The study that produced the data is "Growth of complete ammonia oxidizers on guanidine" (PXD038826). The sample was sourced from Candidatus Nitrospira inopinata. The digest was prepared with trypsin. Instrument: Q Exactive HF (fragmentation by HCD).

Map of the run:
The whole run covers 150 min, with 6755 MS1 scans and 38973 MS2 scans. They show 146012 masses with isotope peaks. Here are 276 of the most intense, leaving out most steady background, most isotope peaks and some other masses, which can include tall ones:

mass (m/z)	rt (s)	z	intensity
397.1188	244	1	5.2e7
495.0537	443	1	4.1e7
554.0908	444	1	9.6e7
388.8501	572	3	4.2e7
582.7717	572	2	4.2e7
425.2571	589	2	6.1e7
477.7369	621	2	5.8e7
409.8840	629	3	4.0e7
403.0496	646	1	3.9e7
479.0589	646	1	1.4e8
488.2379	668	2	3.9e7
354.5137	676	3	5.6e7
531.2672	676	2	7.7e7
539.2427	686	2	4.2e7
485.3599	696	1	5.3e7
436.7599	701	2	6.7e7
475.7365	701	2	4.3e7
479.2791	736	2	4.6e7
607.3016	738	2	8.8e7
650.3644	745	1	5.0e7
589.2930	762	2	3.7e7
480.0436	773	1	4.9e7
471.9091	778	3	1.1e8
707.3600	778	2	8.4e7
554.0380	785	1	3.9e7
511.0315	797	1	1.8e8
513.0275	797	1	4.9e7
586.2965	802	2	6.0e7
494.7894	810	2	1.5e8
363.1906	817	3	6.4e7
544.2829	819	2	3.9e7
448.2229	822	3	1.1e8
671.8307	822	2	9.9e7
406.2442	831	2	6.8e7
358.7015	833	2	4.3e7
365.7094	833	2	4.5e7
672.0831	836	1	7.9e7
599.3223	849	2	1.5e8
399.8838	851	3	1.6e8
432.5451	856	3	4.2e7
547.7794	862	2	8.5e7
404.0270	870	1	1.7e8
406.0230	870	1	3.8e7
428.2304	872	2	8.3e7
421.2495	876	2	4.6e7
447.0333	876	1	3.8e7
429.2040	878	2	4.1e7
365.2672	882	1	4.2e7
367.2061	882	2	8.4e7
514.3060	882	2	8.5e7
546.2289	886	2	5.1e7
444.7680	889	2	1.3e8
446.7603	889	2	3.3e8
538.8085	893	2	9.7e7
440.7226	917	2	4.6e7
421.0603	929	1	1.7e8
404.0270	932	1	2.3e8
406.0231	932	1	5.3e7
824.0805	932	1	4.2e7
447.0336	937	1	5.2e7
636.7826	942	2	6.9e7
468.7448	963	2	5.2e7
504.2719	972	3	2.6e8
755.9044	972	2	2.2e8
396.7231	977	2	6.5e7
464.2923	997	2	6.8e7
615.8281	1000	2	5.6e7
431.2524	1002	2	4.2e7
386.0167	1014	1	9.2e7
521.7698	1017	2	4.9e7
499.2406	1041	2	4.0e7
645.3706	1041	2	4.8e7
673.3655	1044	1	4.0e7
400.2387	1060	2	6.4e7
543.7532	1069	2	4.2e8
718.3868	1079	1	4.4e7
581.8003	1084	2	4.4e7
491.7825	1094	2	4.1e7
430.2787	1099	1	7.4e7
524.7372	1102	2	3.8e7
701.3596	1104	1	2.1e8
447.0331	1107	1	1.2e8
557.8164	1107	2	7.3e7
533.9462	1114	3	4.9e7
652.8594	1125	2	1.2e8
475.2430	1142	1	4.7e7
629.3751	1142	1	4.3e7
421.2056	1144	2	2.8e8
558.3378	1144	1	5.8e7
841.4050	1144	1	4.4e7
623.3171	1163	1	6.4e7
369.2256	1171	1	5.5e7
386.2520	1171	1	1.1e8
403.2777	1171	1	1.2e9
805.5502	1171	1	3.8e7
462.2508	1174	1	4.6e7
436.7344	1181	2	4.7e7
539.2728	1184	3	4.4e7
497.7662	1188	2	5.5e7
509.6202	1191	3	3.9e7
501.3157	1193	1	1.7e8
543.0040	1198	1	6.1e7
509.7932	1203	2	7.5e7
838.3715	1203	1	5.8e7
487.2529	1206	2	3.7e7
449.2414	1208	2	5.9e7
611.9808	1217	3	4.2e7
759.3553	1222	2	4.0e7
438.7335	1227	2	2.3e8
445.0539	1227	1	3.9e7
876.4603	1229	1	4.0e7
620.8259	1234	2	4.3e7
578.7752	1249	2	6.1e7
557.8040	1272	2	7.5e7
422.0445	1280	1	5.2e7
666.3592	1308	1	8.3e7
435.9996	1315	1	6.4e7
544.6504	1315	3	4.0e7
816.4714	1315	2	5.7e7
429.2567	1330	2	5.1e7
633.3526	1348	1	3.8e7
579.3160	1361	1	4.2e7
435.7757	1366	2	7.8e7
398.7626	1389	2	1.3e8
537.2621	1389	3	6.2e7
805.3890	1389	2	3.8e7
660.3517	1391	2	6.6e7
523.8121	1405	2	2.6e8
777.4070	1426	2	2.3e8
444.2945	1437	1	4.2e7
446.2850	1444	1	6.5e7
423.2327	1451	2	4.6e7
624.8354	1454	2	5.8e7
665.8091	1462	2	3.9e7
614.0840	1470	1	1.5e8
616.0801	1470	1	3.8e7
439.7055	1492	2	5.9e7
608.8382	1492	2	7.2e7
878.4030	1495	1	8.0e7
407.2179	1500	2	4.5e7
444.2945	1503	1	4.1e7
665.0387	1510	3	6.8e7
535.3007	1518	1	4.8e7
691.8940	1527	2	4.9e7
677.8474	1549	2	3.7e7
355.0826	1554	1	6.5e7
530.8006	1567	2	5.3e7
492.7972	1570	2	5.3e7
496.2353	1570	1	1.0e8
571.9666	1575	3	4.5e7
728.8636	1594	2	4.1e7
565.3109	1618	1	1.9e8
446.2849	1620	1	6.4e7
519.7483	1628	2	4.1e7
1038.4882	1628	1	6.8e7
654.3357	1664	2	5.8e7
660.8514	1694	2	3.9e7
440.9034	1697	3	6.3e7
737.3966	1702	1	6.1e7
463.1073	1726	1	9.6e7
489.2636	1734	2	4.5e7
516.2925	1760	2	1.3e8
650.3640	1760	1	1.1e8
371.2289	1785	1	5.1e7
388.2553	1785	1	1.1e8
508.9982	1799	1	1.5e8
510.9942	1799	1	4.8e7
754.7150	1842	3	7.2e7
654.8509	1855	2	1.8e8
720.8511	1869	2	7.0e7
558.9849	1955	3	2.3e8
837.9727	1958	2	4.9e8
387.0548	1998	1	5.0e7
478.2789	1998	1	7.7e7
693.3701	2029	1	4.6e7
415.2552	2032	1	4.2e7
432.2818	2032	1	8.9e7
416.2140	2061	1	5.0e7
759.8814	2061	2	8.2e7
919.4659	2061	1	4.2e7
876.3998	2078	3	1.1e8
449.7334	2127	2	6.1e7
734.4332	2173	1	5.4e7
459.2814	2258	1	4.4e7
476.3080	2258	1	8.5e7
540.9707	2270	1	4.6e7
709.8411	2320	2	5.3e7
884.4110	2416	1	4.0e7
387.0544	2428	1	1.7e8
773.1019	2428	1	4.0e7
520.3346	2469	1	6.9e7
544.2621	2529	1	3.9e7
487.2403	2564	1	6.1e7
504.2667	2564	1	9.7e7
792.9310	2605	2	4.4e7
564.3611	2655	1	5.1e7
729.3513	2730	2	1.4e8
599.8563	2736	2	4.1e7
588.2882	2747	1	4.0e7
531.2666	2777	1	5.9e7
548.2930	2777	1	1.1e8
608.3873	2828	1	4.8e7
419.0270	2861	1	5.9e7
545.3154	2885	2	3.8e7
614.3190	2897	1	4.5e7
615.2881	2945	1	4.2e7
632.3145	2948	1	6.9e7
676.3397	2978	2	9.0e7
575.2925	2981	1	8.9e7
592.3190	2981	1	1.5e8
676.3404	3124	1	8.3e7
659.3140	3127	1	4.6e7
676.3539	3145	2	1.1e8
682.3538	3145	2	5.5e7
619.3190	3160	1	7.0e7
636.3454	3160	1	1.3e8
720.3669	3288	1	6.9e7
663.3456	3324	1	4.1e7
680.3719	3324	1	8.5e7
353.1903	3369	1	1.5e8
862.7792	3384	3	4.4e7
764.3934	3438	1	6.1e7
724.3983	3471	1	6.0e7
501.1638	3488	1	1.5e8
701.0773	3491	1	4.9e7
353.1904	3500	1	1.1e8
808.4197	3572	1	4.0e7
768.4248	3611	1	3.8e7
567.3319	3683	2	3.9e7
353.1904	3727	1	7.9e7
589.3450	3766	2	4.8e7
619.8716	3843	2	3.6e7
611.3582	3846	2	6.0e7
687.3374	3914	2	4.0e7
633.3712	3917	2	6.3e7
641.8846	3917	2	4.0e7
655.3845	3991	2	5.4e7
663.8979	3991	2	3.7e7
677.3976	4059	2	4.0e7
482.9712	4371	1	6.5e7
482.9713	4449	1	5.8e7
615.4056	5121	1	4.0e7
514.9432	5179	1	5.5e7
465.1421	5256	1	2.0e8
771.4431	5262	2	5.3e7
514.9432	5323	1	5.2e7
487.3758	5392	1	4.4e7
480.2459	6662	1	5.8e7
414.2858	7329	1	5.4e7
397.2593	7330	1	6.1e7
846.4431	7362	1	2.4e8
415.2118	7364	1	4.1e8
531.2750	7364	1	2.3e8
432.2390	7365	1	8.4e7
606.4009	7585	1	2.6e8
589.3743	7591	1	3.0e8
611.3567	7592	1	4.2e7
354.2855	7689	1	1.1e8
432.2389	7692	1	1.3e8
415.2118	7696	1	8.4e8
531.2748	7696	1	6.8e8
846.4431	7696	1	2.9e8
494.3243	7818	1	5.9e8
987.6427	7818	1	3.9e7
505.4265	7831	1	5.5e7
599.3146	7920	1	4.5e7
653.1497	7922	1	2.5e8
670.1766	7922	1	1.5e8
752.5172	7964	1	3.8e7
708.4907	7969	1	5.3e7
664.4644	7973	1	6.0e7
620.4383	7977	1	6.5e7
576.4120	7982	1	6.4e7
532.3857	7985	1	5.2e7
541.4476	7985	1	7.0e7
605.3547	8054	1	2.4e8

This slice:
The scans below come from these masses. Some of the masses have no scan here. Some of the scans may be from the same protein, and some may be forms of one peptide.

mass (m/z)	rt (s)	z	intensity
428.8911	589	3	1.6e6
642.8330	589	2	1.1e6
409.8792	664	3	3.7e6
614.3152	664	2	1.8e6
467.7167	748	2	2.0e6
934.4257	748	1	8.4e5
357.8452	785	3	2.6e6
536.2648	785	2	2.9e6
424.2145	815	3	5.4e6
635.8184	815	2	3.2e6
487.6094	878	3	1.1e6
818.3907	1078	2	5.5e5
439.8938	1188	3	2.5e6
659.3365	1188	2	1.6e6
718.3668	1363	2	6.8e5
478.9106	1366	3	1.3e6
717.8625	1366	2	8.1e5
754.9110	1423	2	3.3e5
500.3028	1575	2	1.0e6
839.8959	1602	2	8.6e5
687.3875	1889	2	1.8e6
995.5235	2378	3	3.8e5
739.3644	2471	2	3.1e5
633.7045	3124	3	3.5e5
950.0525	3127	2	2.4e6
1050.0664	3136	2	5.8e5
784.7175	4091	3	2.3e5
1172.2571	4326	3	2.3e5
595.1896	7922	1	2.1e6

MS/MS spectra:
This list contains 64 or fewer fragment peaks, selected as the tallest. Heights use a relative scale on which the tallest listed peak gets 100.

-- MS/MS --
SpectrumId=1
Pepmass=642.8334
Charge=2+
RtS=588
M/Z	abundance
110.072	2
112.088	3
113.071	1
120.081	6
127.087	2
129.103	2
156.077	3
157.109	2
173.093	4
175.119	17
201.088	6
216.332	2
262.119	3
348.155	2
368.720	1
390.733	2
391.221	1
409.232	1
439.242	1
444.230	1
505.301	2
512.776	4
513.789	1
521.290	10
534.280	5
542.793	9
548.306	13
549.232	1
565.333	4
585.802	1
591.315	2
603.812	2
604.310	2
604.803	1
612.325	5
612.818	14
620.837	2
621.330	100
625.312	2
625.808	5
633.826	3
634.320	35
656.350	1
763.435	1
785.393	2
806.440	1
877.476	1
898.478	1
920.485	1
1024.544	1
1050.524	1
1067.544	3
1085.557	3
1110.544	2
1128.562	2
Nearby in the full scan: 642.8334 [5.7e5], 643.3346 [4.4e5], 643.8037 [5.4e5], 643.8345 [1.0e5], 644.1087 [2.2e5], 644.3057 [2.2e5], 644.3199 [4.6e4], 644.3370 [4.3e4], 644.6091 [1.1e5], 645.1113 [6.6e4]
Assignments:
- 175.12: y1 +R
- 565.33: y4 +PHR
- 368.72: y5^2+ +K[Carbamyl]
- 542.79: y8^2+ +FNS
- 201.09: b2 +AE
- 348.16: b3 +F
- 549.23: b5 +NS
- 1110.54: b9
- 157.11: y1-18
- 548.31: y4-17
- 806.44: y6-17
- 920.49: y7-17
- 1067.54: y8-17
- 534.28: y8-17^2+
- 173.09: a2
- 633.83: parent-18^2+
- 634.32: parent-17^2+
- 391.22: int PHR
- 110.07: immonium H
- 112.09: immonium R-17
- 120.08: immonium F
Proposed peptides:
- AEFNSK[Carbamyl]PHRR [0.90]
Protein: Peptidyl-prolyl cis-trans isomerase (ppiB, A0A0S4KTT3, Candidatus Nitrospira)

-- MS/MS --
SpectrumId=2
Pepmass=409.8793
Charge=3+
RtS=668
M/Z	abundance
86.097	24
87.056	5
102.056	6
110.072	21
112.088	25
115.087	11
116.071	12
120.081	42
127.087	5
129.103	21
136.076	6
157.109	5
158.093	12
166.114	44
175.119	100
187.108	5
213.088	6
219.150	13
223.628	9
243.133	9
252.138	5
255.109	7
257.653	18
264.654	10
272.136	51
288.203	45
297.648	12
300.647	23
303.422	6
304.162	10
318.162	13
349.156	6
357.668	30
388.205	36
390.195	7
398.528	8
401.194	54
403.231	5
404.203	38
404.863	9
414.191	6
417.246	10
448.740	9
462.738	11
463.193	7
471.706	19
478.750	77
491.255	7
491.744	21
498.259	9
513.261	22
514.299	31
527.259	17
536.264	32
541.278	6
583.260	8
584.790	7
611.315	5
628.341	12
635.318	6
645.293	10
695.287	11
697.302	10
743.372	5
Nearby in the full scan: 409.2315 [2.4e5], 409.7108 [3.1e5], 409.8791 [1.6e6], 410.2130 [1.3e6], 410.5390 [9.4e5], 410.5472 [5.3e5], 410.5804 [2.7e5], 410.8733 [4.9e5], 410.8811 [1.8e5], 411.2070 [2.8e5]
Assignments:
- 175.12: y1 +R
- 304.16: y2 +E
- 417.25: y3 +L
- 514.30: y4 +P
- 257.65: y4^2+
- 628.34: y5 +N
- 743.37: y6 +D
- 478.75: y8^2+ +GR
- 536.26: y9^2+ +D
- 272.14: b2 +RD
- 243.13: b4^2+ +GR
- 300.65: b5^2+ +D
- 357.67: b6^2+ +N
- 462.74: b8^2+ +PL
- 527.26: b9^2+ +E
- 157.11: y1-18
- 158.09: y1-17
- 611.32: y5-17
- 255.11: b2-17
- 583.26: b5-17
- 697.30: b6-17
- 349.16: b6-17^2+
- 404.20: parent-17^3+
- 86.10: immonium L/I
- 87.06: immonium N
- 102.06: immonium E
- 112.09: immonium R-17
Proposed peptides:
- RDGRDNPLER [0.99]
Protein: Peptidyl-prolyl cis-trans isomerase (ppiB, A0A0S4KTT3, Candidatus Nitrospira)

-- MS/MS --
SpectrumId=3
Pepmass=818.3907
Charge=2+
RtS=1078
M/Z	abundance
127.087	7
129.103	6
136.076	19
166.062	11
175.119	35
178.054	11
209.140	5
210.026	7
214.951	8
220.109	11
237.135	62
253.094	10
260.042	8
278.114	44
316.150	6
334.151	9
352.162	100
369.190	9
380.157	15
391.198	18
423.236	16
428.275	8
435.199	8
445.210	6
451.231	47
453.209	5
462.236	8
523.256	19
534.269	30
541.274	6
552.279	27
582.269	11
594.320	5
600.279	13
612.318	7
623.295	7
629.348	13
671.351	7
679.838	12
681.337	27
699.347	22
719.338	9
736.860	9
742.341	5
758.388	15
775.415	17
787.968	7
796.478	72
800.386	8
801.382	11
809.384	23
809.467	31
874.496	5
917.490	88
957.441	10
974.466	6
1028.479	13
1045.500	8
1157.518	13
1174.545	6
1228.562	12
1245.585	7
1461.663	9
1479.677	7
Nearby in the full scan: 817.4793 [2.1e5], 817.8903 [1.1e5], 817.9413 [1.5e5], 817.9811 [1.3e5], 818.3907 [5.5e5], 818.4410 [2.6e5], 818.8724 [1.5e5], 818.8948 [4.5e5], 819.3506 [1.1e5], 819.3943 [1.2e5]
Assignments:
- 175.12: y1 +R
- 428.28: y3 +PR
- 629.35: y5 +SN
- 758.39: y6 +E
- 974.47: y8 +SE
- 1045.50: y9 +A
- 523.26: y9^2+
- 1174.55: y10 +E
- 1245.59: y11 +A
- 623.30: y11^2+
- 679.84: y12^2+ +L
- 736.86: y13^2+ +N
- 278.11: b2 +YN
- 391.20: b3 +L
- 462.24: b4 +A
- 1461.66: b13
- 612.32: y5-17
- 957.44: y8-17
- 1028.48: y9-17
- 1157.52: y10-17
- 1228.56: y11-17
- 445.21: b4-17
- 809.38: parent-18^2+
- 136.08: immonium Y
Proposed peptides:
- YNLAEASEESNPRR [0.99]
Protein: Uncharacterized protein (NITINOP_1075, A0A0S4KWQ4, Candidatus Nitrospira)

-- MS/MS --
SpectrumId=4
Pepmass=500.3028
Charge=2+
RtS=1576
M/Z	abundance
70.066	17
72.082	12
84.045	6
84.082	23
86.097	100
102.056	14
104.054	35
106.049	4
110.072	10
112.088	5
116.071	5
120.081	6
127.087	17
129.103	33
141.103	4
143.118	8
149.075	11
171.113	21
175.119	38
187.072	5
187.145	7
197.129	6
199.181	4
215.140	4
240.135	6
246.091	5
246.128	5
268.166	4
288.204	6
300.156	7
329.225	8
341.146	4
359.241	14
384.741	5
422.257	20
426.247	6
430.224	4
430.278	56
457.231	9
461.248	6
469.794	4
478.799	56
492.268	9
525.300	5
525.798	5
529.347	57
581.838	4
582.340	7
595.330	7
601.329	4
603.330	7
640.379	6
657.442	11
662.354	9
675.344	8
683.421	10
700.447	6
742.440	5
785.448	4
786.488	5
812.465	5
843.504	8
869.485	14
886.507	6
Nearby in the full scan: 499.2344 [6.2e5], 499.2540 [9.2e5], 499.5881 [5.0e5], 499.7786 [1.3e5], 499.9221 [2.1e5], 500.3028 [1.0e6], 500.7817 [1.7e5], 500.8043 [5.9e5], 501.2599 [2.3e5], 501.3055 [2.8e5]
Assignments:
- 175.12: y1 +R
- 288.20: y2 +L
- 359.24: y3 +A
- 430.28: y4 +A
- 529.35: y5 +V
- 700.45: y6 +K[Carbamyl]
- 886.51: y8 +GE
- 171.11: b2 +LG
- 300.16: b3 +E
- 683.42: y6-17
- 812.47: y7-17
- 869.49: y8-17
- 143.12: a2
- 187.07: int GE
- 72.08: immonium V
- 84.05: immonium E-18
- 86.10: immonium L/I
- 102.06: immonium E
- 112.09: immonium R-17
Proposed peptides:
- LGEK[Carbamyl]VAALR [0.80]
- [Carbamyl]-LGEKVAALR [0.10]
Positional isomers that this scan does not fully resolve.
Protein: Uncharacterized protein (NITINOP_1075, A0A0S4KWQ4, Candidatus Nitrospira)

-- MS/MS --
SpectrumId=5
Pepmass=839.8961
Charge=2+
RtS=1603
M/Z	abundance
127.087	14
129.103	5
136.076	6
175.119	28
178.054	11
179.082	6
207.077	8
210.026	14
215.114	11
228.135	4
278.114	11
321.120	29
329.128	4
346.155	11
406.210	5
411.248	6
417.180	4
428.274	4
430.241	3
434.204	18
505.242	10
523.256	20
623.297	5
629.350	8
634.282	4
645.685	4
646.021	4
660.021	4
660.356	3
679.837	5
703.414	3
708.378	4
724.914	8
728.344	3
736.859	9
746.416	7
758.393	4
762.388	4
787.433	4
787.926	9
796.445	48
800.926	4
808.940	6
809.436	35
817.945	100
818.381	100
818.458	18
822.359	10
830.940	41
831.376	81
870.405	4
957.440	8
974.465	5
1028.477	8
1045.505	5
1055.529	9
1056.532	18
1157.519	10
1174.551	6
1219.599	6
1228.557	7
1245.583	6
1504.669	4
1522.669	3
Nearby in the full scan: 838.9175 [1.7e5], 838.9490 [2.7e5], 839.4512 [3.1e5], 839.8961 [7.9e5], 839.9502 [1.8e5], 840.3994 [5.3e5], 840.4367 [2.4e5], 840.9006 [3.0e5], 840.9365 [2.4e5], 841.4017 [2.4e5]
Relative to scan 3, this peptide measures about 43.01 Da heavier. Shared peaks include scan 3's y8, y9, y9^2+, y10, y11, y11^2+, y12^2+ and y13^2+. Moved by the same mass: that scan's b2 to 321.12, b3 to 434.20, b4 to 505.24, b13 to 1504.67.
Assignments:
- 175.12: y1 +R
- 428.27: y3 +PR
- 629.35: y5 +SN
- 758.39: y6 +E
- 974.47: y8 +SE
- 1045.51: y9 +A
- 523.26: y9^2+
- 1174.55: y10 +E
- 1245.58: y11 +A
- 623.30: y11^2+
- 679.84: y12^2+ +L
- 736.86: y13^2+ +N
- 207.08: b1 +[Carbamyl]-Y
- 321.12: b2 +N
- 434.20: b3 +L
- 505.24: b4 +A
- 634.28: b5 +E
- 1504.67: b13
- 411.25: y3-17
- 870.41: y7-17
- 957.44: y8-17
- 1028.48: y9-17
- 1157.52: y10-17
- 1228.56: y11-17
- 728.34: y13-17^2+
- 417.18: b3-17
- 179.08: a1
- 406.21: a3
- 831.38: parent-17^2+
- 136.08: immonium Y
Proposed peptides:
- [Carbamyl]-YNLAEASEESNPRR [0.85]
Protein: Uncharacterized protein (NITINOP_1075, A0A0S4KWQ4, Candidatus Nitrospira)

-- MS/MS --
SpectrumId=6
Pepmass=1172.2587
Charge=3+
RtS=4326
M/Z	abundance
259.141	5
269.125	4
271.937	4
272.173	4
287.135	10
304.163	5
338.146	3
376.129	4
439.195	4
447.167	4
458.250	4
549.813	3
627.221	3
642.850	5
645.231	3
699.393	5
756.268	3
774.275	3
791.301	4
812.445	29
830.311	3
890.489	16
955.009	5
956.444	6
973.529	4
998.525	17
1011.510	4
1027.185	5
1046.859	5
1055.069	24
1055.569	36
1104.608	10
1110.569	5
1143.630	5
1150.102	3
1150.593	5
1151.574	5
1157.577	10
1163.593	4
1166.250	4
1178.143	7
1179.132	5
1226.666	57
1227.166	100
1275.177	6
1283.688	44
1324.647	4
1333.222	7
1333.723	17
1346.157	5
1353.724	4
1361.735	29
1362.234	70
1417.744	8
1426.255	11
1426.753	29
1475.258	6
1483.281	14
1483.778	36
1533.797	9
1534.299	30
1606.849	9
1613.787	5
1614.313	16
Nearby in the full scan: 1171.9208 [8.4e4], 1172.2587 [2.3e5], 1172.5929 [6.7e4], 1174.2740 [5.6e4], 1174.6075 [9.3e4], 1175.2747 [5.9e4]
Assignments:
- 458.25: y3 +PWR
- 549.81: y9^2+
- 642.85: y10^2+ +W
- 699.39: y11^2+ +I
- 812.45: y13^2+ +PE
- 890.49: y15^2+ +GV
- 955.01: y16^2+ +E
- 998.53: y17^2+ +S
- 1055.07: y18^2+ +L
- 1104.61: y19^2+ +V
- 1178.14: y20^2+ +F
- 1226.67: y21^2+ +P
- 1283.69: y22^2+ +N
- 1333.22: y23^2+ +V
- 1361.74: y24^2+ +G
- 1426.26: y25^2+ +E
- 1483.28: y26^2+ +N
- 1533.80: y27^2+ +T
- 287.14: b4
- 447.17: b5 +C[Carbamidomethyl]
- 791.30: b8 +TNE
- 1606.85: y13-17
- 1275.18: y22-17^2+
- 1417.74: y25-17^2+
- 269.13: b4-18
- 645.23: b7-17
- 774.28: b8-17
- 830.31: b9-18
- 259.14: a4
- 376.13: int C[Carbamidomethyl]TN
- 1055.57: y18^2+ M+1
- 1227.17: y21^2+ M+1
- 1333.72: y23^2+ M+1
- 1362.23: y24^2+ M+1
- 1426.75: y25^2+ M+1
- 1483.78: y26^2+ M+1
- 1534.30: y27^2+ M+1
Proposed peptides:
- TGGAC[Carbamidomethyl]TNEGVNPFVLSEGVPEIWSLGLRNPWR selected as M+2 [0.99]
Protein: Glucose/Sorbosone dehydrogenase domain-containing protein (NITINOP_0916, A0A0S4KN68, Candidatus Nitrospira)

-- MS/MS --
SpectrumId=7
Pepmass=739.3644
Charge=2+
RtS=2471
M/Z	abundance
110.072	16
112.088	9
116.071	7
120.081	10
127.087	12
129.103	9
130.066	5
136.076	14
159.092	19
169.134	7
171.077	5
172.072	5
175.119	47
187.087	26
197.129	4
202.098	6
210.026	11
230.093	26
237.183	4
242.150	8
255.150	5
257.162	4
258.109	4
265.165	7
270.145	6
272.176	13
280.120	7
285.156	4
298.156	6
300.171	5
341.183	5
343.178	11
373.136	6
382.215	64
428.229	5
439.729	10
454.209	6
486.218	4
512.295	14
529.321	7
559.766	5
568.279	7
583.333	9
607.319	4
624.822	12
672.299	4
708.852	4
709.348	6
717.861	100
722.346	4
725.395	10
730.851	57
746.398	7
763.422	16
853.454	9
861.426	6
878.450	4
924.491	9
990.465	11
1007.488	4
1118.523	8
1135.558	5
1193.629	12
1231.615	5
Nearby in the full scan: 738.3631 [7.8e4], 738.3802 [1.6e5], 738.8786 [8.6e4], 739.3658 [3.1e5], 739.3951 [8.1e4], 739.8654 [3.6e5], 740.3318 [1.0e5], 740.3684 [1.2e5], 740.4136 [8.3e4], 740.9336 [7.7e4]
Assignments:
- 175.12: y1 +R
- 529.32: y4 +PTR
- 763.42: y6 +YA
- 382.22: y6^2+
- 878.45: y7 +D
- 439.73: y7^2+
- 1007.49: y8 +E
- 1135.56: y9 +Q
- 568.28: y9^2+
- 624.82: y10^2+ +L
- 230.09: b1 +[Carbamyl]-W
- 343.18: b2 +L
- 512.30: y4-17
- 583.33: y5-17
- 746.40: y6-17
- 861.43: y7-17
- 990.47: y8-17
- 1118.52: y9-17
- 559.77: y9-17^2+
- 1231.62: y10-17
- 454.21: b3-17
- 202.10: a1
- 730.85: parent-17^2+
- 242.15: int LQ
- 258.11: int QE
- 270.15: int APT
- 373.14: int QED
- 486.22: int LQED
- 112.09: immonium R-17
- 136.08: immonium Y
- 159.09: immonium W
Proposed peptides:
- [Carbamyl]-WLQEDYAPTRR [0.90]
Protein: Solute-binding protein family 3/N-terminal domain-containing protein (NITINOP_0033, A0A0S4KTJ5, Candidatus Nitrospira)

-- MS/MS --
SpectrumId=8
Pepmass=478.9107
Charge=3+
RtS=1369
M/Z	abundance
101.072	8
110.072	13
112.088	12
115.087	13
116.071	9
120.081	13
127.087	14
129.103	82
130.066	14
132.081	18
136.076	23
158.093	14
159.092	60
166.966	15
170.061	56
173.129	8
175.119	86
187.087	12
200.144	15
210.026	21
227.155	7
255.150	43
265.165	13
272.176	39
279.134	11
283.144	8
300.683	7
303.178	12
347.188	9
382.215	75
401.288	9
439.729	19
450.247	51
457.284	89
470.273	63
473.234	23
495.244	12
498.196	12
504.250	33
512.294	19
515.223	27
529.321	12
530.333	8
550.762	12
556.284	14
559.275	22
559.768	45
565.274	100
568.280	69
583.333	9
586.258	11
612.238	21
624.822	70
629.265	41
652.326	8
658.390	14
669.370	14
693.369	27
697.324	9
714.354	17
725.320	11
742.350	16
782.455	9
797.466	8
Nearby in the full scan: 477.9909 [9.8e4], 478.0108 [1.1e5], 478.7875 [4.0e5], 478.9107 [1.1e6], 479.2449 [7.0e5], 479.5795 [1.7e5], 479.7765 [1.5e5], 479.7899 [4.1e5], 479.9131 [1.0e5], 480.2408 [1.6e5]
Compared with scan 7, the neutral mass is about 43.00 Da lighter. Shared peaks include that scan's y1, y4, y6^2+, y7^2+, y9^2+ and y10^2+.
Assignments:
- 175.12: y1 +R
- 529.32: y4 +PTR
- 265.17: y4^2+
- 300.68: y5^2+ +A
- 382.22: y6^2+ +Y
- 439.73: y7^2+ +D
- 504.25: y8^2+ +E
- 568.28: y9^2+ +Q
- 624.82: y10^2+ +L
- 158.09: y1-17
- 512.29: y4-17
- 583.33: y5-17
- 495.24: y8-18^2+
- 559.28: y9-18^2+
- 559.77: y9-17^2+
- 272.18: a2
- 473.23: parent-17^3+
- 101.07: immonium Q
- 112.09: immonium R-17
- 136.08: immonium Y
- 159.09: immonium W
Proposed peptides:
- WLQEDYAPTRR [0.99]
Protein: Solute-binding protein family 3/N-terminal domain-containing protein (NITINOP_0033, A0A0S4KTJ5, Candidatus Nitrospira)

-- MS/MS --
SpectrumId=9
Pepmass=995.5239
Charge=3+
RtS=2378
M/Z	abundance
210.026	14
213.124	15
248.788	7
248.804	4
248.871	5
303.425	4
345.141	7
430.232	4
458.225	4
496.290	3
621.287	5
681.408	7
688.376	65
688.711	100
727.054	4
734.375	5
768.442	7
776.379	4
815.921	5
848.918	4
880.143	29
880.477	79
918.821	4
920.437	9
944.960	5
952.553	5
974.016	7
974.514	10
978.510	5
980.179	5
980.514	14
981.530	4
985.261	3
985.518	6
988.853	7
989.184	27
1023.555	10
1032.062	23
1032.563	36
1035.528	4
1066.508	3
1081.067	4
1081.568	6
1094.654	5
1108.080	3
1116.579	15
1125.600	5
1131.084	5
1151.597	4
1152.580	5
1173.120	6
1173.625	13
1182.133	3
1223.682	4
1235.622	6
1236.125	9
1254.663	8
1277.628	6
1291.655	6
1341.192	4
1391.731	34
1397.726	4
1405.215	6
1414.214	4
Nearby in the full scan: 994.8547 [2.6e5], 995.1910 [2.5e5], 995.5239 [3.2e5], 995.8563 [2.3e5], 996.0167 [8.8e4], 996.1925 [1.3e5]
Assignments:
- 681.41: y7
- 768.44: y8 +S
- 1223.68: y12
- 1032.06: y19^2+
- 345.14: b4
- 458.23: b5 +L
- 621.29: b6 +Y
- 734.38: b7 +I
- 920.44: b9 +AD
- 815.92: b15^2+
- 944.96: b17^2+ +EE
- 1235.62: b23^2+
- 496.29: y5-17
- 974.02: y18-17^2+
- 1023.56: y19-17^2+
- 1081.07: y20-17^2+
- 1116.58: y21-17^2+
- 1173.12: y22-17^2+
- 1254.66: y23-17^2+
- 430.23: a5
- 988.85: parent-18^3+
- 989.18: parent-17^3+
- 974.51: y18-17^2+ M+1
- 1032.56: y19^2+ M+1
- 1081.57: y20-17^2+ M+1
- 1173.63: y22-17^2+ M+1
- 1236.13: b23^2+ M+1
Proposed peptides:
- ATGDLYIADVGQNRREEINVSPAPLAGR selected as M+2 [0.90]
Protein: Glucose/Sorbosone dehydrogenase domain-containing protein (NITINOP_0916, A0A0S4KN68, Candidatus Nitrospira)

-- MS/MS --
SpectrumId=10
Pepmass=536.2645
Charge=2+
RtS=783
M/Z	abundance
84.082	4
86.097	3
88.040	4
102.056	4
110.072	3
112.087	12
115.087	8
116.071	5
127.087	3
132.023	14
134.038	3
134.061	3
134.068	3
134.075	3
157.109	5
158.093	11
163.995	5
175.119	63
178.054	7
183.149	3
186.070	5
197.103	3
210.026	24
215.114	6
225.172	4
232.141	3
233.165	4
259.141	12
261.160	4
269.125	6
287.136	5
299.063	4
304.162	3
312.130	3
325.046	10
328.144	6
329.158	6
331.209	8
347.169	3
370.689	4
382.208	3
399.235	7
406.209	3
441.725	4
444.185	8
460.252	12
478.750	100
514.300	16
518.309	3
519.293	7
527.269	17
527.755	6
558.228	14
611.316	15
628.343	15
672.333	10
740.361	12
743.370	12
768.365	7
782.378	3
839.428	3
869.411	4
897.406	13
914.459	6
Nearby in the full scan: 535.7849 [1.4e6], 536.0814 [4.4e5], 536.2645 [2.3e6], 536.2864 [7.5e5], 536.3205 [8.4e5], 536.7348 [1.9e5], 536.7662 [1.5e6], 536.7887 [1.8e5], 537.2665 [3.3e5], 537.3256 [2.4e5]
Relative to scan 2, the neutral mass is about 156.10 Da lighter. Recurring here: scan 2's y1, y2, y4, y5, y6 and y8^2+.
Assignments:
- 175.12: y1 +R
- 304.16: y2 +E
- 514.30: y4 +PL
- 628.34: y5 +N
- 743.37: y6 +D
- 478.75: y8^2+ +GR
- 329.16: b3 +DGR
- 444.19: b4 +D
- 558.23: b5 +N
- 328.14: b6^2+ +P
- 768.37: b7 +L
- 897.41: b8 +E
- 157.11: y1-18
- 158.09: y1-17
- 287.14: y2-17
- 399.24: y3-18
- 611.32: y5-17
- 441.73: y7-17^2+
- 312.13: b3-17
- 88.04: a1
- 869.41: a8
- 527.76: parent-17^2+
- 86.10: immonium L/I
- 102.06: immonium E
- 112.09: immonium R-17
Proposed peptides:
- DGRDNPLER [0.99]
Protein: Peptidyl-prolyl cis-trans isomerase (ppiB, A0A0S4KTT3, Candidatus Nitrospira)
Looks chimeric with: RLEPDEVGR, charge 2, m/z 535.79; its peaks: y2 232.14, y3 331.21, y4 460.25, y6 672.33, b6 740.36, b7 839.43, y8 914.46

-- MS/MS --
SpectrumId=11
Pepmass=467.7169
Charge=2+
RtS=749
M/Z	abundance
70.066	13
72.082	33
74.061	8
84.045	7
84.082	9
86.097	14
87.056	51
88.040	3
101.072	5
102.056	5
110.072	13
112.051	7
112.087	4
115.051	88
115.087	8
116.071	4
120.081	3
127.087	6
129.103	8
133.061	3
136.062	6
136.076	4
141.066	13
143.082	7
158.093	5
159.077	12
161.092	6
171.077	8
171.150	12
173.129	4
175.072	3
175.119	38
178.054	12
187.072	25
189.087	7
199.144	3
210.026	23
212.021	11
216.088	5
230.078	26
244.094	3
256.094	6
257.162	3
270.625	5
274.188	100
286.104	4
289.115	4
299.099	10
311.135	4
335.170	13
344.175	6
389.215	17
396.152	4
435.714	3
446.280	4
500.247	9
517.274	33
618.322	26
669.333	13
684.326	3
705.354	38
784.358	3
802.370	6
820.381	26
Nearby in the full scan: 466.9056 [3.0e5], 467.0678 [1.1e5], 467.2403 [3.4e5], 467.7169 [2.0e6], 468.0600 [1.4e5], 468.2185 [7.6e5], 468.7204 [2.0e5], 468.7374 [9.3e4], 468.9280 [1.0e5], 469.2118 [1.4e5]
Assignments:
- 175.12: y1 +R
- 274.19: y2 +V
- 389.22: y3 +D
- 517.27: y4 +Q
- 618.32: y5 +T
- 705.35: y6 +S
- 820.38: y7 +D
- 115.05: b1 +[Carbamyl]-A
- 230.08: b2 +D
- 158.09: y1-17
- 257.16: y2-17
- 500.25: y4-17
- 344.18: y6-18^2+
- 802.37: y7-18
- 299.10: b3-18
- 87.06: a1
- 289.12: a3
- 161.09: int ST-28
- 171.08: int ST-18
- 189.09: int ST
- 244.09: int QD
- 72.08: immonium V
- 74.06: immonium T
- 84.05: immonium Q-17
- 88.04: immonium D
- 101.07: immonium Q
- 112.09: immonium R-17
Proposed peptides:
- [Carbamyl]-ADSTQDVR [0.85]
Protein: Peptidyl-prolyl cis-trans isomerase (ppiB, A0A0S4KTT3, Candidatus Nitrospira)

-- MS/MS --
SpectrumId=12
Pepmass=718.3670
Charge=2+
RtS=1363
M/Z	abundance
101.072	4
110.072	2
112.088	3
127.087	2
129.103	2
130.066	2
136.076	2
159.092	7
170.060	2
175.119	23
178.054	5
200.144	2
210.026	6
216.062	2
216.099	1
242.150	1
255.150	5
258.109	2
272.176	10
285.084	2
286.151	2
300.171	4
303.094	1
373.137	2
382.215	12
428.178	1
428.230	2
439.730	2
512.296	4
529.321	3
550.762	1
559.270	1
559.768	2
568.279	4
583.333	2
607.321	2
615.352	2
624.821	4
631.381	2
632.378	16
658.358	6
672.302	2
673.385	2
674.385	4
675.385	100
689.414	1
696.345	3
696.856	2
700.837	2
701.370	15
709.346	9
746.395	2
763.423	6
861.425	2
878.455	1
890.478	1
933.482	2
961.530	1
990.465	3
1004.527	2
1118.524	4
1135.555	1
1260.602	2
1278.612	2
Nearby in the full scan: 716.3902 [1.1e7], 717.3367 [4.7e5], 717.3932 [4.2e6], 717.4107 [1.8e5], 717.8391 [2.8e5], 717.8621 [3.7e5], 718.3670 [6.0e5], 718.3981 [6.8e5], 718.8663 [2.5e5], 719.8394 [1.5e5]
Assignments:
- 175.12: y1 +R
- 529.32: y4 +PTR
- 763.42: y6 +YA
- 382.22: y6^2+
- 878.46: y7 +D
- 439.73: y7^2+
- 1135.56: y9 +QE
- 568.28: y9^2+
- 624.82: y10^2+ +L
- 300.17: b2 +WL
- 428.23: b3 +Q
- 672.30: b5 +ED
- 1260.60: b10
- 512.30: y4-17
- 583.33: y5-17
- 746.40: y6-17
- 861.43: y7-17
- 990.47: y8-17
- 1118.52: y9-17
- 559.27: y9-18^2+
- 559.77: y9-17^2+
- 272.18: a2
- 709.35: parent-17^2+
- 373.14: int QED
- 101.07: immonium Q
- 112.09: immonium R-17
- 136.08: immonium Y
- 159.09: immonium W
Proposed peptides:
- WLQEDYAPTRR selected as M+1 [0.99]
Protein: Solute-binding protein family 3/N-terminal domain-containing protein (NITINOP_0033, A0A0S4KTJ5, Candidatus Nitrospira)

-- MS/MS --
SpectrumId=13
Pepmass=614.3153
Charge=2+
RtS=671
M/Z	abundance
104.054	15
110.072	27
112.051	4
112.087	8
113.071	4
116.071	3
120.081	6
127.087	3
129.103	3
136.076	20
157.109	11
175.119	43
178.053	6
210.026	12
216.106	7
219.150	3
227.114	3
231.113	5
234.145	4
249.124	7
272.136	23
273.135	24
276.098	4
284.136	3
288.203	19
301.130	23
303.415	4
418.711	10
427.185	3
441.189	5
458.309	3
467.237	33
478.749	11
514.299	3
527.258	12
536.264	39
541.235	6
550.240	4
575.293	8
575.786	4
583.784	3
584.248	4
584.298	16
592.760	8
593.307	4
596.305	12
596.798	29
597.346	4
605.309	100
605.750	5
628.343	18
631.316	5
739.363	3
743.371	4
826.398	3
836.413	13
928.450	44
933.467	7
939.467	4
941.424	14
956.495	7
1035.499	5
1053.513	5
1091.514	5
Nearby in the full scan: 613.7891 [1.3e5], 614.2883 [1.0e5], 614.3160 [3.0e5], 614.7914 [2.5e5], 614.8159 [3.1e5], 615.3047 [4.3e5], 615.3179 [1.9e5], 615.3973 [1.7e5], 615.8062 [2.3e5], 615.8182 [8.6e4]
The same neutral mass as scan 2, at another charge and at about the same time. Recurring here: that scan's b2, b9^2+, y1, y4, y5, y6, y8^2+ and y9^2+.
Assignments:
- 175.12: y1 +R
- 514.30: y4 +PLE
- 628.34: y5 +N
- 743.37: y6 +D
- 956.50: y8 +GR
- 478.75: y8^2+
- 536.26: y9^2+ +D
- 272.14: b2 +RD
- 1053.51: b9
- 527.26: b9^2+
- 157.11: y1-18
- 939.47: y8-17
- 1035.50: b9-18
- 605.31: parent-18^2+
- 112.09: immonium R-17
Proposed peptides:
- RDGRDNPLER [0.99]
Protein: Peptidyl-prolyl cis-trans isomerase (ppiB, A0A0S4KTT3, Candidatus Nitrospira)

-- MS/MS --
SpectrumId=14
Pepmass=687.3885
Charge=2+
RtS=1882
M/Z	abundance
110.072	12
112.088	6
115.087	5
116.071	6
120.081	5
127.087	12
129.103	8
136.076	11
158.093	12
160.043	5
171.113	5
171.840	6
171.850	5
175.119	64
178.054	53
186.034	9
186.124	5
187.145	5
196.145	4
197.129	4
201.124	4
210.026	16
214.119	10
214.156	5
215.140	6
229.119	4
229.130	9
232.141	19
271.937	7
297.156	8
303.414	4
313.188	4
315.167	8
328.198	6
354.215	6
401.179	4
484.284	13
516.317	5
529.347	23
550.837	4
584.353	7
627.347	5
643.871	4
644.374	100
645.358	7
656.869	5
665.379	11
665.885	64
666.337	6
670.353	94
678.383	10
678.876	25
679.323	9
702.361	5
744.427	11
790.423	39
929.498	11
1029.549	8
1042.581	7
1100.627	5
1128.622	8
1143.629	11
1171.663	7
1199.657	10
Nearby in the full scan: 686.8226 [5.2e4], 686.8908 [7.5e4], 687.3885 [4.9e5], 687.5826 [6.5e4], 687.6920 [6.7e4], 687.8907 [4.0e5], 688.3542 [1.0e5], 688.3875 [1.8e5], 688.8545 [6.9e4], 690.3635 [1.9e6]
Assignments:
- 175.12: y1 +R
- 790.42: y7
- 214.12: b2 +[Carbamyl]-AV
- 315.17: b3 +T
- 584.35: b5 +LR
- 1029.55: b9
- 1128.62: b10 +V
- 1199.66: b11 +A
- 158.09: y1-17
- 229.13: y2-17
- 328.20: y3-17
- 929.50: y8-17
- 1042.58: y9-17
- 1143.63: y10-17
- 297.16: b3-18
- 186.12: a2
- 1100.63: a10
- 1171.66: a11
- 678.38: parent-18^2+
- 678.88: parent-17^2+
- 112.09: immonium R-17
- 136.08: immonium Y
Proposed peptides:
- [Carbamyl]-AVTLRPNYAVAR [0.85]
Protein: Uncharacterized protein (NITINOP_1075, A0A0S4KWQ4, Candidatus Nitrospira)

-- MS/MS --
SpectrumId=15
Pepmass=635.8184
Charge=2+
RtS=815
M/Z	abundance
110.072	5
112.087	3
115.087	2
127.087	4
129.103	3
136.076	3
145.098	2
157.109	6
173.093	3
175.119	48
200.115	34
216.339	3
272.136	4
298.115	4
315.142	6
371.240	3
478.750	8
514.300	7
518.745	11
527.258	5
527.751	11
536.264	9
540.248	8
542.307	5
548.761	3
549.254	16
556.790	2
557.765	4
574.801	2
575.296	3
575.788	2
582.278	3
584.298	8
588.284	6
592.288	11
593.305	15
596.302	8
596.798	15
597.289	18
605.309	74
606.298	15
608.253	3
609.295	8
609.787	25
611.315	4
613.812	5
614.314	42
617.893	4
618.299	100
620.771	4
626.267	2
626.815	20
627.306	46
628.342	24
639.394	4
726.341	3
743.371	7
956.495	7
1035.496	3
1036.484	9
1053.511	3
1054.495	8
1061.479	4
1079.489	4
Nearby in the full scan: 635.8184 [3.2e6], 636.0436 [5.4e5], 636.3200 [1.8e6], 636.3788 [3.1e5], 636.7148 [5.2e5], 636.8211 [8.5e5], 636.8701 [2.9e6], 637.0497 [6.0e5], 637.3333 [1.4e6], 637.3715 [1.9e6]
Against scan 2, the neutral mass is about 43.01 Da heavier. Shared peaks include that scan's y1, y4, y5, y6, y8^2+ and y9^2+. Moved by the same mass, divided by the ion's charge: that scan's b2 to 315.14, b9^2+ to 548.76.
Assignments:
- 175.12: y1 +R
- 514.30: y4 +PLE
- 628.34: y5 +N
- 743.37: y6 +D
- 956.50: y8 +GR
- 478.75: y8^2+
- 536.26: y9^2+ +D
- 200.12: b1 +[Carbamyl]-R
- 315.14: b2 +D
- 548.76: b9^2+
- 157.11: y1-18
- 611.32: y5-17
- 726.34: y6-17
- 1053.51: y9-18
- 1054.50: y9-17
- 527.26: y9-18^2+
- 527.75: y9-17^2+
- 298.12: b2-17
- 626.27: b5-17
- 1079.49: b9-17
- 540.25: b9-17^2+
- 626.82: parent-18^2+
- 627.31: parent-17^2+
- 112.09: immonium R-17
Proposed peptides:
- [Carbamyl]-RDGRDNPLER [0.90]
Protein: Peptidyl-prolyl cis-trans isomerase (ppiB, A0A0S4KTT3, Candidatus Nitrospira)

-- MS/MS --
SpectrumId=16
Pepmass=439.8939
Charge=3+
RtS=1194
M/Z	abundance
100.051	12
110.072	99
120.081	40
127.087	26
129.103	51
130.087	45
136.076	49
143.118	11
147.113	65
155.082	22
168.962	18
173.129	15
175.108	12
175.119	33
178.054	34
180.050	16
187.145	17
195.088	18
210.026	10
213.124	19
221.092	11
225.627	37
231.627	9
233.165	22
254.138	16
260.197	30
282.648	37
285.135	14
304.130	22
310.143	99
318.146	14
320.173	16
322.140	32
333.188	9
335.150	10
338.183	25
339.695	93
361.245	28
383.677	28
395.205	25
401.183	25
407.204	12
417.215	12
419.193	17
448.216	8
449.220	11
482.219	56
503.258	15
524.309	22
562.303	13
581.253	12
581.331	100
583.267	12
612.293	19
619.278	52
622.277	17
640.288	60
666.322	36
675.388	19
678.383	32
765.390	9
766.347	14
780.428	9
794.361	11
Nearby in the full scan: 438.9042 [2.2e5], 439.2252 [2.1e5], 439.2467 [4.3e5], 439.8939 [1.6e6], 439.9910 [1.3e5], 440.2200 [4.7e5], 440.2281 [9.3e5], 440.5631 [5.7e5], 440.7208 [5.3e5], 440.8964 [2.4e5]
Assignments:
- 147.11: y1 +K
- 260.20: y2 +I
- 361.25: y3 +T
- 524.31: y4 +Y
- 581.33: y5 +G
- 678.38: y6 +P
- 339.70: y6^2+
- 338.18: b3 +SLH
- 395.21: b4 +G
- 583.27: b6 +MG
- 640.29: b7 +G
- 794.36: b9 +PG
- 129.10: y1-18
- 130.09: y1-17
- 320.17: b3-18
- 622.28: b7-18
- 173.13: a2
- 612.29: a7
- 127.09: int GP-28
- 155.08: int GP
- 195.09: int HG
- 221.09: int GY
- 304.13: int GYT-18
- 318.15: int PGY
- 322.14: int GYT
- 419.19: int PGYT
- 110.07: immonium H
- 136.08: immonium Y
Proposed peptides:
- SLHGMGGPGYTIK [0.99]
Protein: Peptidyl-prolyl cis-trans isomerase (ppiB, A0A0S4KTT3, Candidatus Nitrospira)

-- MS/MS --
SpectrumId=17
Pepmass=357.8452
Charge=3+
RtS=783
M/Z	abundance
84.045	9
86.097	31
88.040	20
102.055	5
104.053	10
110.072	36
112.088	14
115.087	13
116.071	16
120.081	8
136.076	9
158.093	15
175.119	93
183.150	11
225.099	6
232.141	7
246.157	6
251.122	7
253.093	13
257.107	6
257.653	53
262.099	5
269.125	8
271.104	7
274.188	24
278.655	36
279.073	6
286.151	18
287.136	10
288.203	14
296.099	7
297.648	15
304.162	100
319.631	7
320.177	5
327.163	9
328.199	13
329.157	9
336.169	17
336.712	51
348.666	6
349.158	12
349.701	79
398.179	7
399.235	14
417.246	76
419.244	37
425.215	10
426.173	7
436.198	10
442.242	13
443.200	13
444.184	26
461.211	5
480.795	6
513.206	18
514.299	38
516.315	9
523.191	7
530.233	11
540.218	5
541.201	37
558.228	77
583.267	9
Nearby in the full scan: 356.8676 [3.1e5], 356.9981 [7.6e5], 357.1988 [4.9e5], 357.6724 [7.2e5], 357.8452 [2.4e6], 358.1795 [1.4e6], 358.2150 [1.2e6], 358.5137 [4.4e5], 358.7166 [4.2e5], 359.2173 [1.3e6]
Same neutral mass as scan 10, at another charge and at about the same time. Shared peaks include scan 10's b3, b4, b5, y1, y2 and y4.
Assignments:
- 175.12: y1 +R
- 304.16: y2 +E
- 417.25: y3 +L
- 514.30: y4 +P
- 257.65: y4^2+
- 329.16: b3 +DGR
- 444.18: b4 +D
- 558.23: b5 +N
- 158.09: y1-17
- 286.15: y2-18
- 287.14: y2-17
- 399.24: y3-18
- 426.17: b4-18
- 540.22: b5-18
- 541.20: b5-17
- 271.10: b5-17^2+
- 319.63: b6-17^2+
- 88.04: a1
- 530.23: a5
- 443.20: int GRDN
- 84.05: immonium E-18
- 86.10: immonium L/I
- 102.06: immonium E
- 112.09: immonium R-17
Proposed peptides:
- DGRDNPLER [0.99]
Protein: Peptidyl-prolyl cis-trans isomerase (ppiB, A0A0S4KTT3, Candidatus Nitrospira)

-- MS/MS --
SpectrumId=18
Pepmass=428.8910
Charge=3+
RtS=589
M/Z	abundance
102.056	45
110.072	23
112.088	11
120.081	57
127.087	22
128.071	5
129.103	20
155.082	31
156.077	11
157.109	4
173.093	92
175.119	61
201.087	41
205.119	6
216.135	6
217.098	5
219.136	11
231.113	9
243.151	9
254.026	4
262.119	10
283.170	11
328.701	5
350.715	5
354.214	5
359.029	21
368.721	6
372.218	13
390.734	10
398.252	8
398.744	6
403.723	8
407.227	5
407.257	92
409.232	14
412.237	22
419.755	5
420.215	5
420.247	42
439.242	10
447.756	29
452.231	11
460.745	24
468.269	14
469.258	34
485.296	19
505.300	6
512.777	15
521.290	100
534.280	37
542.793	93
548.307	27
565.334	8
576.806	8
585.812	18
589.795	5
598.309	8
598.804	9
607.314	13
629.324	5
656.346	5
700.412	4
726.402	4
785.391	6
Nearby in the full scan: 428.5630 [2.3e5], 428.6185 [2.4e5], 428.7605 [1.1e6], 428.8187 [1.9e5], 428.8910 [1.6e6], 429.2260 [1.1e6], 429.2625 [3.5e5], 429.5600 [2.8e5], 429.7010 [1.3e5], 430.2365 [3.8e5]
The same neutral mass as scan 1, at another charge and at about the same time. Shared peaks include scan 1's b2, y1, y4, y5^2+ and y8^2+.
Assignments:
- 175.12: y1 +R
- 565.33: y4 +PHR
- 283.17: y4^2+
- 368.72: y5^2+ +K[Carbamyl]
- 412.24: y6^2+ +S
- 469.26: y7^2+ +N
- 542.79: y8^2+ +F
- 607.31: y9^2+ +E
- 201.09: b2 +AE
- 157.11: y1-18
- 548.31: y4-17
- 403.72: y6-17^2+
- 460.75: y7-17^2+
- 534.28: y8-17^2+
- 598.31: y9-18^2+
- 598.80: y9-17^2+
- 173.09: a2
- 262.12: int FN
- 102.06: immonium E
- 110.07: immonium H
- 112.09: immonium R-17
- 120.08: immonium F
Proposed peptides:
- AEFNSK[Carbamyl]PHRR [0.90]
Protein: Peptidyl-prolyl cis-trans isomerase (ppiB, A0A0S4KTT3, Candidatus Nitrospira)

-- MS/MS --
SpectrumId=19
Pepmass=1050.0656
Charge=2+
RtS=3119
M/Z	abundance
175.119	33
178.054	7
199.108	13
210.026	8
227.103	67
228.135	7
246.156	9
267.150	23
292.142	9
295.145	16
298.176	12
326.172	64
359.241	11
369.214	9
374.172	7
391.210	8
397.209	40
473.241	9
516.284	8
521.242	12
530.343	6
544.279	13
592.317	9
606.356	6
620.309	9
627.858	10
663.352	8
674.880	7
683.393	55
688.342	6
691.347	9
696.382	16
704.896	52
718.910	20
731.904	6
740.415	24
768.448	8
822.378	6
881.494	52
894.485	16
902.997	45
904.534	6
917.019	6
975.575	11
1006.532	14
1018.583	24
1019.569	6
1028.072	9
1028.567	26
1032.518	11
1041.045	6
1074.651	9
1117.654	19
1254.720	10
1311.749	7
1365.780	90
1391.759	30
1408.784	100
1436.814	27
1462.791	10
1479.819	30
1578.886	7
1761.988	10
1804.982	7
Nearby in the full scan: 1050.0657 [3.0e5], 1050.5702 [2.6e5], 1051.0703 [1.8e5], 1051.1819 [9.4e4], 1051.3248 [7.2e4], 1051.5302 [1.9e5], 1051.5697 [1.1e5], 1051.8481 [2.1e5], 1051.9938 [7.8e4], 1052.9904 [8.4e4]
Assignments:
- 175.12: y1 +R
- 246.16: y2 +A
- 359.24: y3 +L
- 530.34: y4 +K[Carbamyl]
- 904.53: y7 +NFL
- 1018.58: y8 +N
- 1117.65: y9 +V
- 1254.72: y10 +H
- 627.86: y10^2+
- 1408.78: y12 +PG
- 704.90: y12^2+
- 1479.82: y13 +A
- 740.42: y13^2+
- 1578.89: y14 +V
- 1804.98: y16 +PE
- 903.00: y16^2+
- 295.15: b2 +FF
- 521.24: b4 +PE
- 620.31: b5 +V
- 691.35: b6 +A
- 1391.76: y12-17
- 696.38: y12-17^2+
- 1462.79: y13-17
- 731.90: y13-17^2+
- 894.49: y16-17^2+
- 267.15: a2
- 592.32: a5
- 663.35: a6
- 199.11: int PE-28
- 227.10: int PE
- 292.14: int PGH
- 326.17: int PEV
- 374.17: int FPE
- 391.21: int PGHV
- 397.21: int PEVA
- 473.24: int FPEV
Proposed peptides:
- FFPEVAPGHVNNFLK[Carbamyl]LAR [0.90]
Protein: Peptidyl-prolyl cis-trans isomerase (ppiB, A0A0S4KTT3, Candidatus Nitrospira)

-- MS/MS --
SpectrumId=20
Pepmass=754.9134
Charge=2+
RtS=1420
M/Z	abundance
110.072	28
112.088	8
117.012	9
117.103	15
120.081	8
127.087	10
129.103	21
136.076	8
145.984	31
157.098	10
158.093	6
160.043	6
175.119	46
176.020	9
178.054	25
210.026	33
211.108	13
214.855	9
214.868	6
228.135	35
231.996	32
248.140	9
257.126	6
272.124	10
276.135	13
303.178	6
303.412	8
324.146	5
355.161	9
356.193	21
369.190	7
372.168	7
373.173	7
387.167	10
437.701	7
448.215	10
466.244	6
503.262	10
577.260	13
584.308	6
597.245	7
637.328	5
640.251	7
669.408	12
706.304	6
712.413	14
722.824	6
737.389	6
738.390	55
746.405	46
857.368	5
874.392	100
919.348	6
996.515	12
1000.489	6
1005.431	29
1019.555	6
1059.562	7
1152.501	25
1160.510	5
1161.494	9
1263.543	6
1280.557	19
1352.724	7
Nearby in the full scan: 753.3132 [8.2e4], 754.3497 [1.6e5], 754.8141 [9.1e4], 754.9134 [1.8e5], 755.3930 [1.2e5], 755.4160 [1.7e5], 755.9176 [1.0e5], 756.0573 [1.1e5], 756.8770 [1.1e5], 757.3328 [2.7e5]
Assignments:
- 175.12: y1 +R
- 303.18: y3 +AG
- 1352.72: y13
- 996.52: b9
- 158.09: y1-17
- 746.41: parent-17^2+
- 112.09: immonium R-17
Proposed peptides:
- REEINVSPAPLAGR [0.40]
Protein: Glucose/Sorbosone dehydrogenase domain-containing protein (NITINOP_0916, A0A0S4KN68, Candidatus Nitrospira), if the peptide is right

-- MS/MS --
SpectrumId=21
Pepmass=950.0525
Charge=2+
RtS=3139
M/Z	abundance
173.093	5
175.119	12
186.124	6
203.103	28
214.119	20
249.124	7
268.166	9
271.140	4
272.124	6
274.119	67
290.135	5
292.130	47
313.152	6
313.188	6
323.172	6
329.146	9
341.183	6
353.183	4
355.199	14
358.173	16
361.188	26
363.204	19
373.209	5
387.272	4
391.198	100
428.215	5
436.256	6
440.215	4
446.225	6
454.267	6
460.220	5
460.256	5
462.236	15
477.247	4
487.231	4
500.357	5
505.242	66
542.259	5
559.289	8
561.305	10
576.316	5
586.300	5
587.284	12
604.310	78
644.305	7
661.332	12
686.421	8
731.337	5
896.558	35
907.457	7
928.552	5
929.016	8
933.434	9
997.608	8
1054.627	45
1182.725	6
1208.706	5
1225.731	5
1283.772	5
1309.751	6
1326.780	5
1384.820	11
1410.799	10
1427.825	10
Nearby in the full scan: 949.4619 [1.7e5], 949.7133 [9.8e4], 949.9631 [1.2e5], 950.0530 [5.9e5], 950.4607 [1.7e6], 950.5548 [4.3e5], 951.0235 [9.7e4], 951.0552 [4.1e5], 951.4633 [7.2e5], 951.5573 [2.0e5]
Assignments:
- 175.12: y1 +R
- 387.27: y3 +VL
- 500.36: y4 +I
- 686.42: y6 +GE
- 896.56: y8 +PI
- 997.61: y9 +T
- 1054.63: y10 +G
- 1225.73: y11 +K[Carbamyl]
- 1326.78: y12 +T
- 1427.83: y13 +T
- 173.09: b2 +AT
- 373.21: b4 +IS
- 1208.71: y11-17
- 1309.75: y12-17
- 1410.80: y13-17
- 268.17: b3-18
- 355.20: b4-18
- 454.27: b5-18
Proposed peptides:
- ATISVTTK[Carbamyl]GTPIGEIVLR [0.90]
Protein: Peptidyl-prolyl cis-trans isomerase (ppiB, A0A0S4KTT3, Candidatus Nitrospira)

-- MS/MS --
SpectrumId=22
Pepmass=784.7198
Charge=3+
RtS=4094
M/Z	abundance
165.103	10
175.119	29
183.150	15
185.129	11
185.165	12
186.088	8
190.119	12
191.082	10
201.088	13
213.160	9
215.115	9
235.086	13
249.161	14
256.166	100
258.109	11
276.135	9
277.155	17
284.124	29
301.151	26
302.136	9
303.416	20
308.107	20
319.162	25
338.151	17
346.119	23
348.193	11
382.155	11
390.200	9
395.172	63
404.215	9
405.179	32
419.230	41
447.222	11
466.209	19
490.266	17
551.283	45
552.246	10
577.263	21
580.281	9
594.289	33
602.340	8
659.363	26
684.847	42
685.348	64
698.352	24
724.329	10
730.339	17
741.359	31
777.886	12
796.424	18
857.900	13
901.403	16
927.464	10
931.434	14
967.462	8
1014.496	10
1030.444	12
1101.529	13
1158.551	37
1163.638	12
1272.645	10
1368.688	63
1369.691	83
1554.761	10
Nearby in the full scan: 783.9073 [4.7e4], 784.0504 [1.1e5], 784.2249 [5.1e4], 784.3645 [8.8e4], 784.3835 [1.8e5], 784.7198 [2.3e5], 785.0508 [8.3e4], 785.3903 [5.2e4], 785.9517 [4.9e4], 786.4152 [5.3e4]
Assignments:
- 175.12: y1 +R
- 730.34: y6
- 901.40: y8 +GN
- 1030.44: y9 +E
- 185.13: b2 +AL
- 256.17: b3 +A
Proposed peptides:
- ALAEYQ[Deamidated]TFLALVEGNPEEEAR selected as M+1 [0.50]
Protein: Uncharacterized protein (NITINOP_1075, A0A0S4KWQ4, Candidatus Nitrospira), if the peptide is right

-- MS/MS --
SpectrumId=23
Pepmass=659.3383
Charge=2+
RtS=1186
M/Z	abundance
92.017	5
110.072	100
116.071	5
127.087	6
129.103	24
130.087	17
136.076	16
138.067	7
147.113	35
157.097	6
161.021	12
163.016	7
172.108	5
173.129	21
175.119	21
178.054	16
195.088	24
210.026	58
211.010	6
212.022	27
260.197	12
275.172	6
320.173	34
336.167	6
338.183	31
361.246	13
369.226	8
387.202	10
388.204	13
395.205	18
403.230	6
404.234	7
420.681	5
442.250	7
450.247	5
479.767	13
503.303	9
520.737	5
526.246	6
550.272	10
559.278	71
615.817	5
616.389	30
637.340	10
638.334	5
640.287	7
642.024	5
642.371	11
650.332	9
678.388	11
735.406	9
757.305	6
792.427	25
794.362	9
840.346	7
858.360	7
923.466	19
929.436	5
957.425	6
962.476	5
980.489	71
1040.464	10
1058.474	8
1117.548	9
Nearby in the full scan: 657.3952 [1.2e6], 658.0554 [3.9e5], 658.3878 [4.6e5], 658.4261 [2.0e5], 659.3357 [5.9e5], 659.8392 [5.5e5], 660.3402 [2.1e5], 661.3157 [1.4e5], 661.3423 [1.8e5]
The same neutral mass as scan 16, in a different charge state and at about the same time. Recurring here: that scan's b3, b4, b7, b9, y1, y2, y3 and y6.
Assignments:
- 147.11: y1 +K
- 260.20: y2 +I
- 361.25: y3 +T
- 678.39: y6 +PGY
- 735.41: y7 +G
- 792.43: y8 +G
- 923.47: y9 +M
- 980.49: y10 +G
- 1117.55: y11 +H
- 559.28: y11^2+
- 615.82: y12^2+ +L
- 338.18: b3 +SLH
- 395.21: b4 +G
- 526.25: b5 +M
- 640.29: b7 +GG
- 794.36: b9 +PG
- 957.43: b10 +Y
- 1058.47: b11 +T
- 129.10: y1-18
- 130.09: y1-17
- 388.20: y8-17^2+
- 962.48: y10-18
- 550.27: y11-18^2+
- 320.17: b3-18
- 1040.46: b11-18
- 520.74: b11-18^2+
- 173.13: a2
- 929.44: a10
- 650.33: parent-18^2+
- 195.09: int HG
- 110.07: immonium H
- 136.08: immonium Y
Proposed peptides:
- SLHGMGGPGYTIK [0.99]
Protein: Peptidyl-prolyl cis-trans isomerase (ppiB, A0A0S4KTT3, Candidatus Nitrospira)

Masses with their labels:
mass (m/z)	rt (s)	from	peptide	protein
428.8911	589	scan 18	AEFNSK[Carbamyl]PHRR	ppiB
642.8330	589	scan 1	AEFNSK[Carbamyl]PHRR	ppiB
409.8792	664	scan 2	RDGRDNPLER	ppiB
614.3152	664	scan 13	RDGRDNPLER	ppiB
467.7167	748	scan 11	[Carbamyl]-ADSTQDVR	ppiB
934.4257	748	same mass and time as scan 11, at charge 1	[Carbamyl]-ADSTQDVR	ppiB
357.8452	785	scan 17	DGRDNPLER	ppiB
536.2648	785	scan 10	DGRDNPLER	ppiB
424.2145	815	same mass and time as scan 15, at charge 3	[Carbamyl]-RDGRDNPLER	ppiB
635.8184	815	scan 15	[Carbamyl]-RDGRDNPLER	ppiB
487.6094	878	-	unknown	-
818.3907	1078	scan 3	YNLAEASEESNPRR	Uncharacterized protein (A0A0S4KWQ4)
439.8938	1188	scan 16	SLHGMGGPGYTIK	ppiB
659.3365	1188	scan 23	SLHGMGGPGYTIK	ppiB
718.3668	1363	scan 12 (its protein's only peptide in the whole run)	WLQEDYAPTRR selected as M+1	Solute-binding protein family 3/N-terminal domain-containing protein (A0A0S4KTJ5) (rests on one peptide)
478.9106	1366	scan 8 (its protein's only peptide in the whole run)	WLQEDYAPTRR	Solute-binding protein family 3/N-terminal domain-containing protein (A0A0S4KTJ5) (rests on one peptide)
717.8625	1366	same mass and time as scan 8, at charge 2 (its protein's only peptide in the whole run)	WLQEDYAPTRR	Solute-binding protein family 3/N-terminal domain-containing protein (A0A0S4KTJ5) (rests on one peptide)
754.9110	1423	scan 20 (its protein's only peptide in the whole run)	REEINVSPAPLAGR (only a guess)	Glucose/Sorbosone dehydrogenase domain-containing protein (A0A0S4KN68), if the peptide is right (rests on one peptide)
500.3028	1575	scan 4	LGEK[Carbamyl]VAALR (site uncertain)	Uncharacterized protein (A0A0S4KWQ4)
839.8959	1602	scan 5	[Carbamyl]-YNLAEASEESNPRR	Uncharacterized protein (A0A0S4KWQ4)
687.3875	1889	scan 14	[Carbamyl]-AVTLRPNYAVAR	Uncharacterized protein (A0A0S4KWQ4)
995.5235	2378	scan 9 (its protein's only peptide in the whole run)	ATGDLYIADVGQNRREEINVSPAPLAGR selected as M+2	Glucose/Sorbosone dehydrogenase domain-containing protein (A0A0S4KN68) (rests on one peptide)
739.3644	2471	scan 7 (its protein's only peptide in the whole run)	[Carbamyl]-WLQEDYAPTRR	Solute-binding protein family 3/N-terminal domain-containing protein (A0A0S4KTJ5) (rests on one peptide)
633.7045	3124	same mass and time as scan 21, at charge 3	ATISVTTK[Carbamyl]GTPIGEIVLR	ppiB
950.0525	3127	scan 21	ATISVTTK[Carbamyl]GTPIGEIVLR	ppiB
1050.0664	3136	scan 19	FFPEVAPGHVNNFLK[Carbamyl]LAR	ppiB
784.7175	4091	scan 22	ALAEYQ[Deamidated]TFLALVEGNPEEEAR selected as M+1 (uncertain)	Uncharacterized protein (A0A0S4KWQ4), if the peptide is right
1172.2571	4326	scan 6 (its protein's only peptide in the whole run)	TGGAC[Carbamidomethyl]TNEGVNPFVLSEGVPEIWSLGLRNPWR selected as M+2	Glucose/Sorbosone dehydrogenase domain-containing protein (A0A0S4KN68) (rests on one peptide)
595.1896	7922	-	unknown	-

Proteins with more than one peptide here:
- Scans 1, 2, 10, 11, 13, 15, 16, 17, 18, 19, 21 and 23: 7 peptides of Peptidyl-prolyl cis-trans isomerase (ppiB, A0A0S4KTT3, Candidatus Nitrospira). These scans cover residues 2-45, 76-98 and 151-160 of its 170 residues.
- Scans 3, 4, 5 and 14: 3 peptides of Uncharacterized protein (NITINOP_1075, A0A0S4KWQ4, Candidatus Nitrospira). These scans cover residues 312-320 and 325-350 of its 384 residues. Scan 22 may belong here too.
- Scans 6 and 9: 2 peptides of Glucose/Sorbosone dehydrogenase domain-containing protein (NITINOP_0916, A0A0S4KN68, Candidatus Nitrospira). These scans cover residues 214-245 and 251-278 of its 398 residues. Scan 20 may belong here too.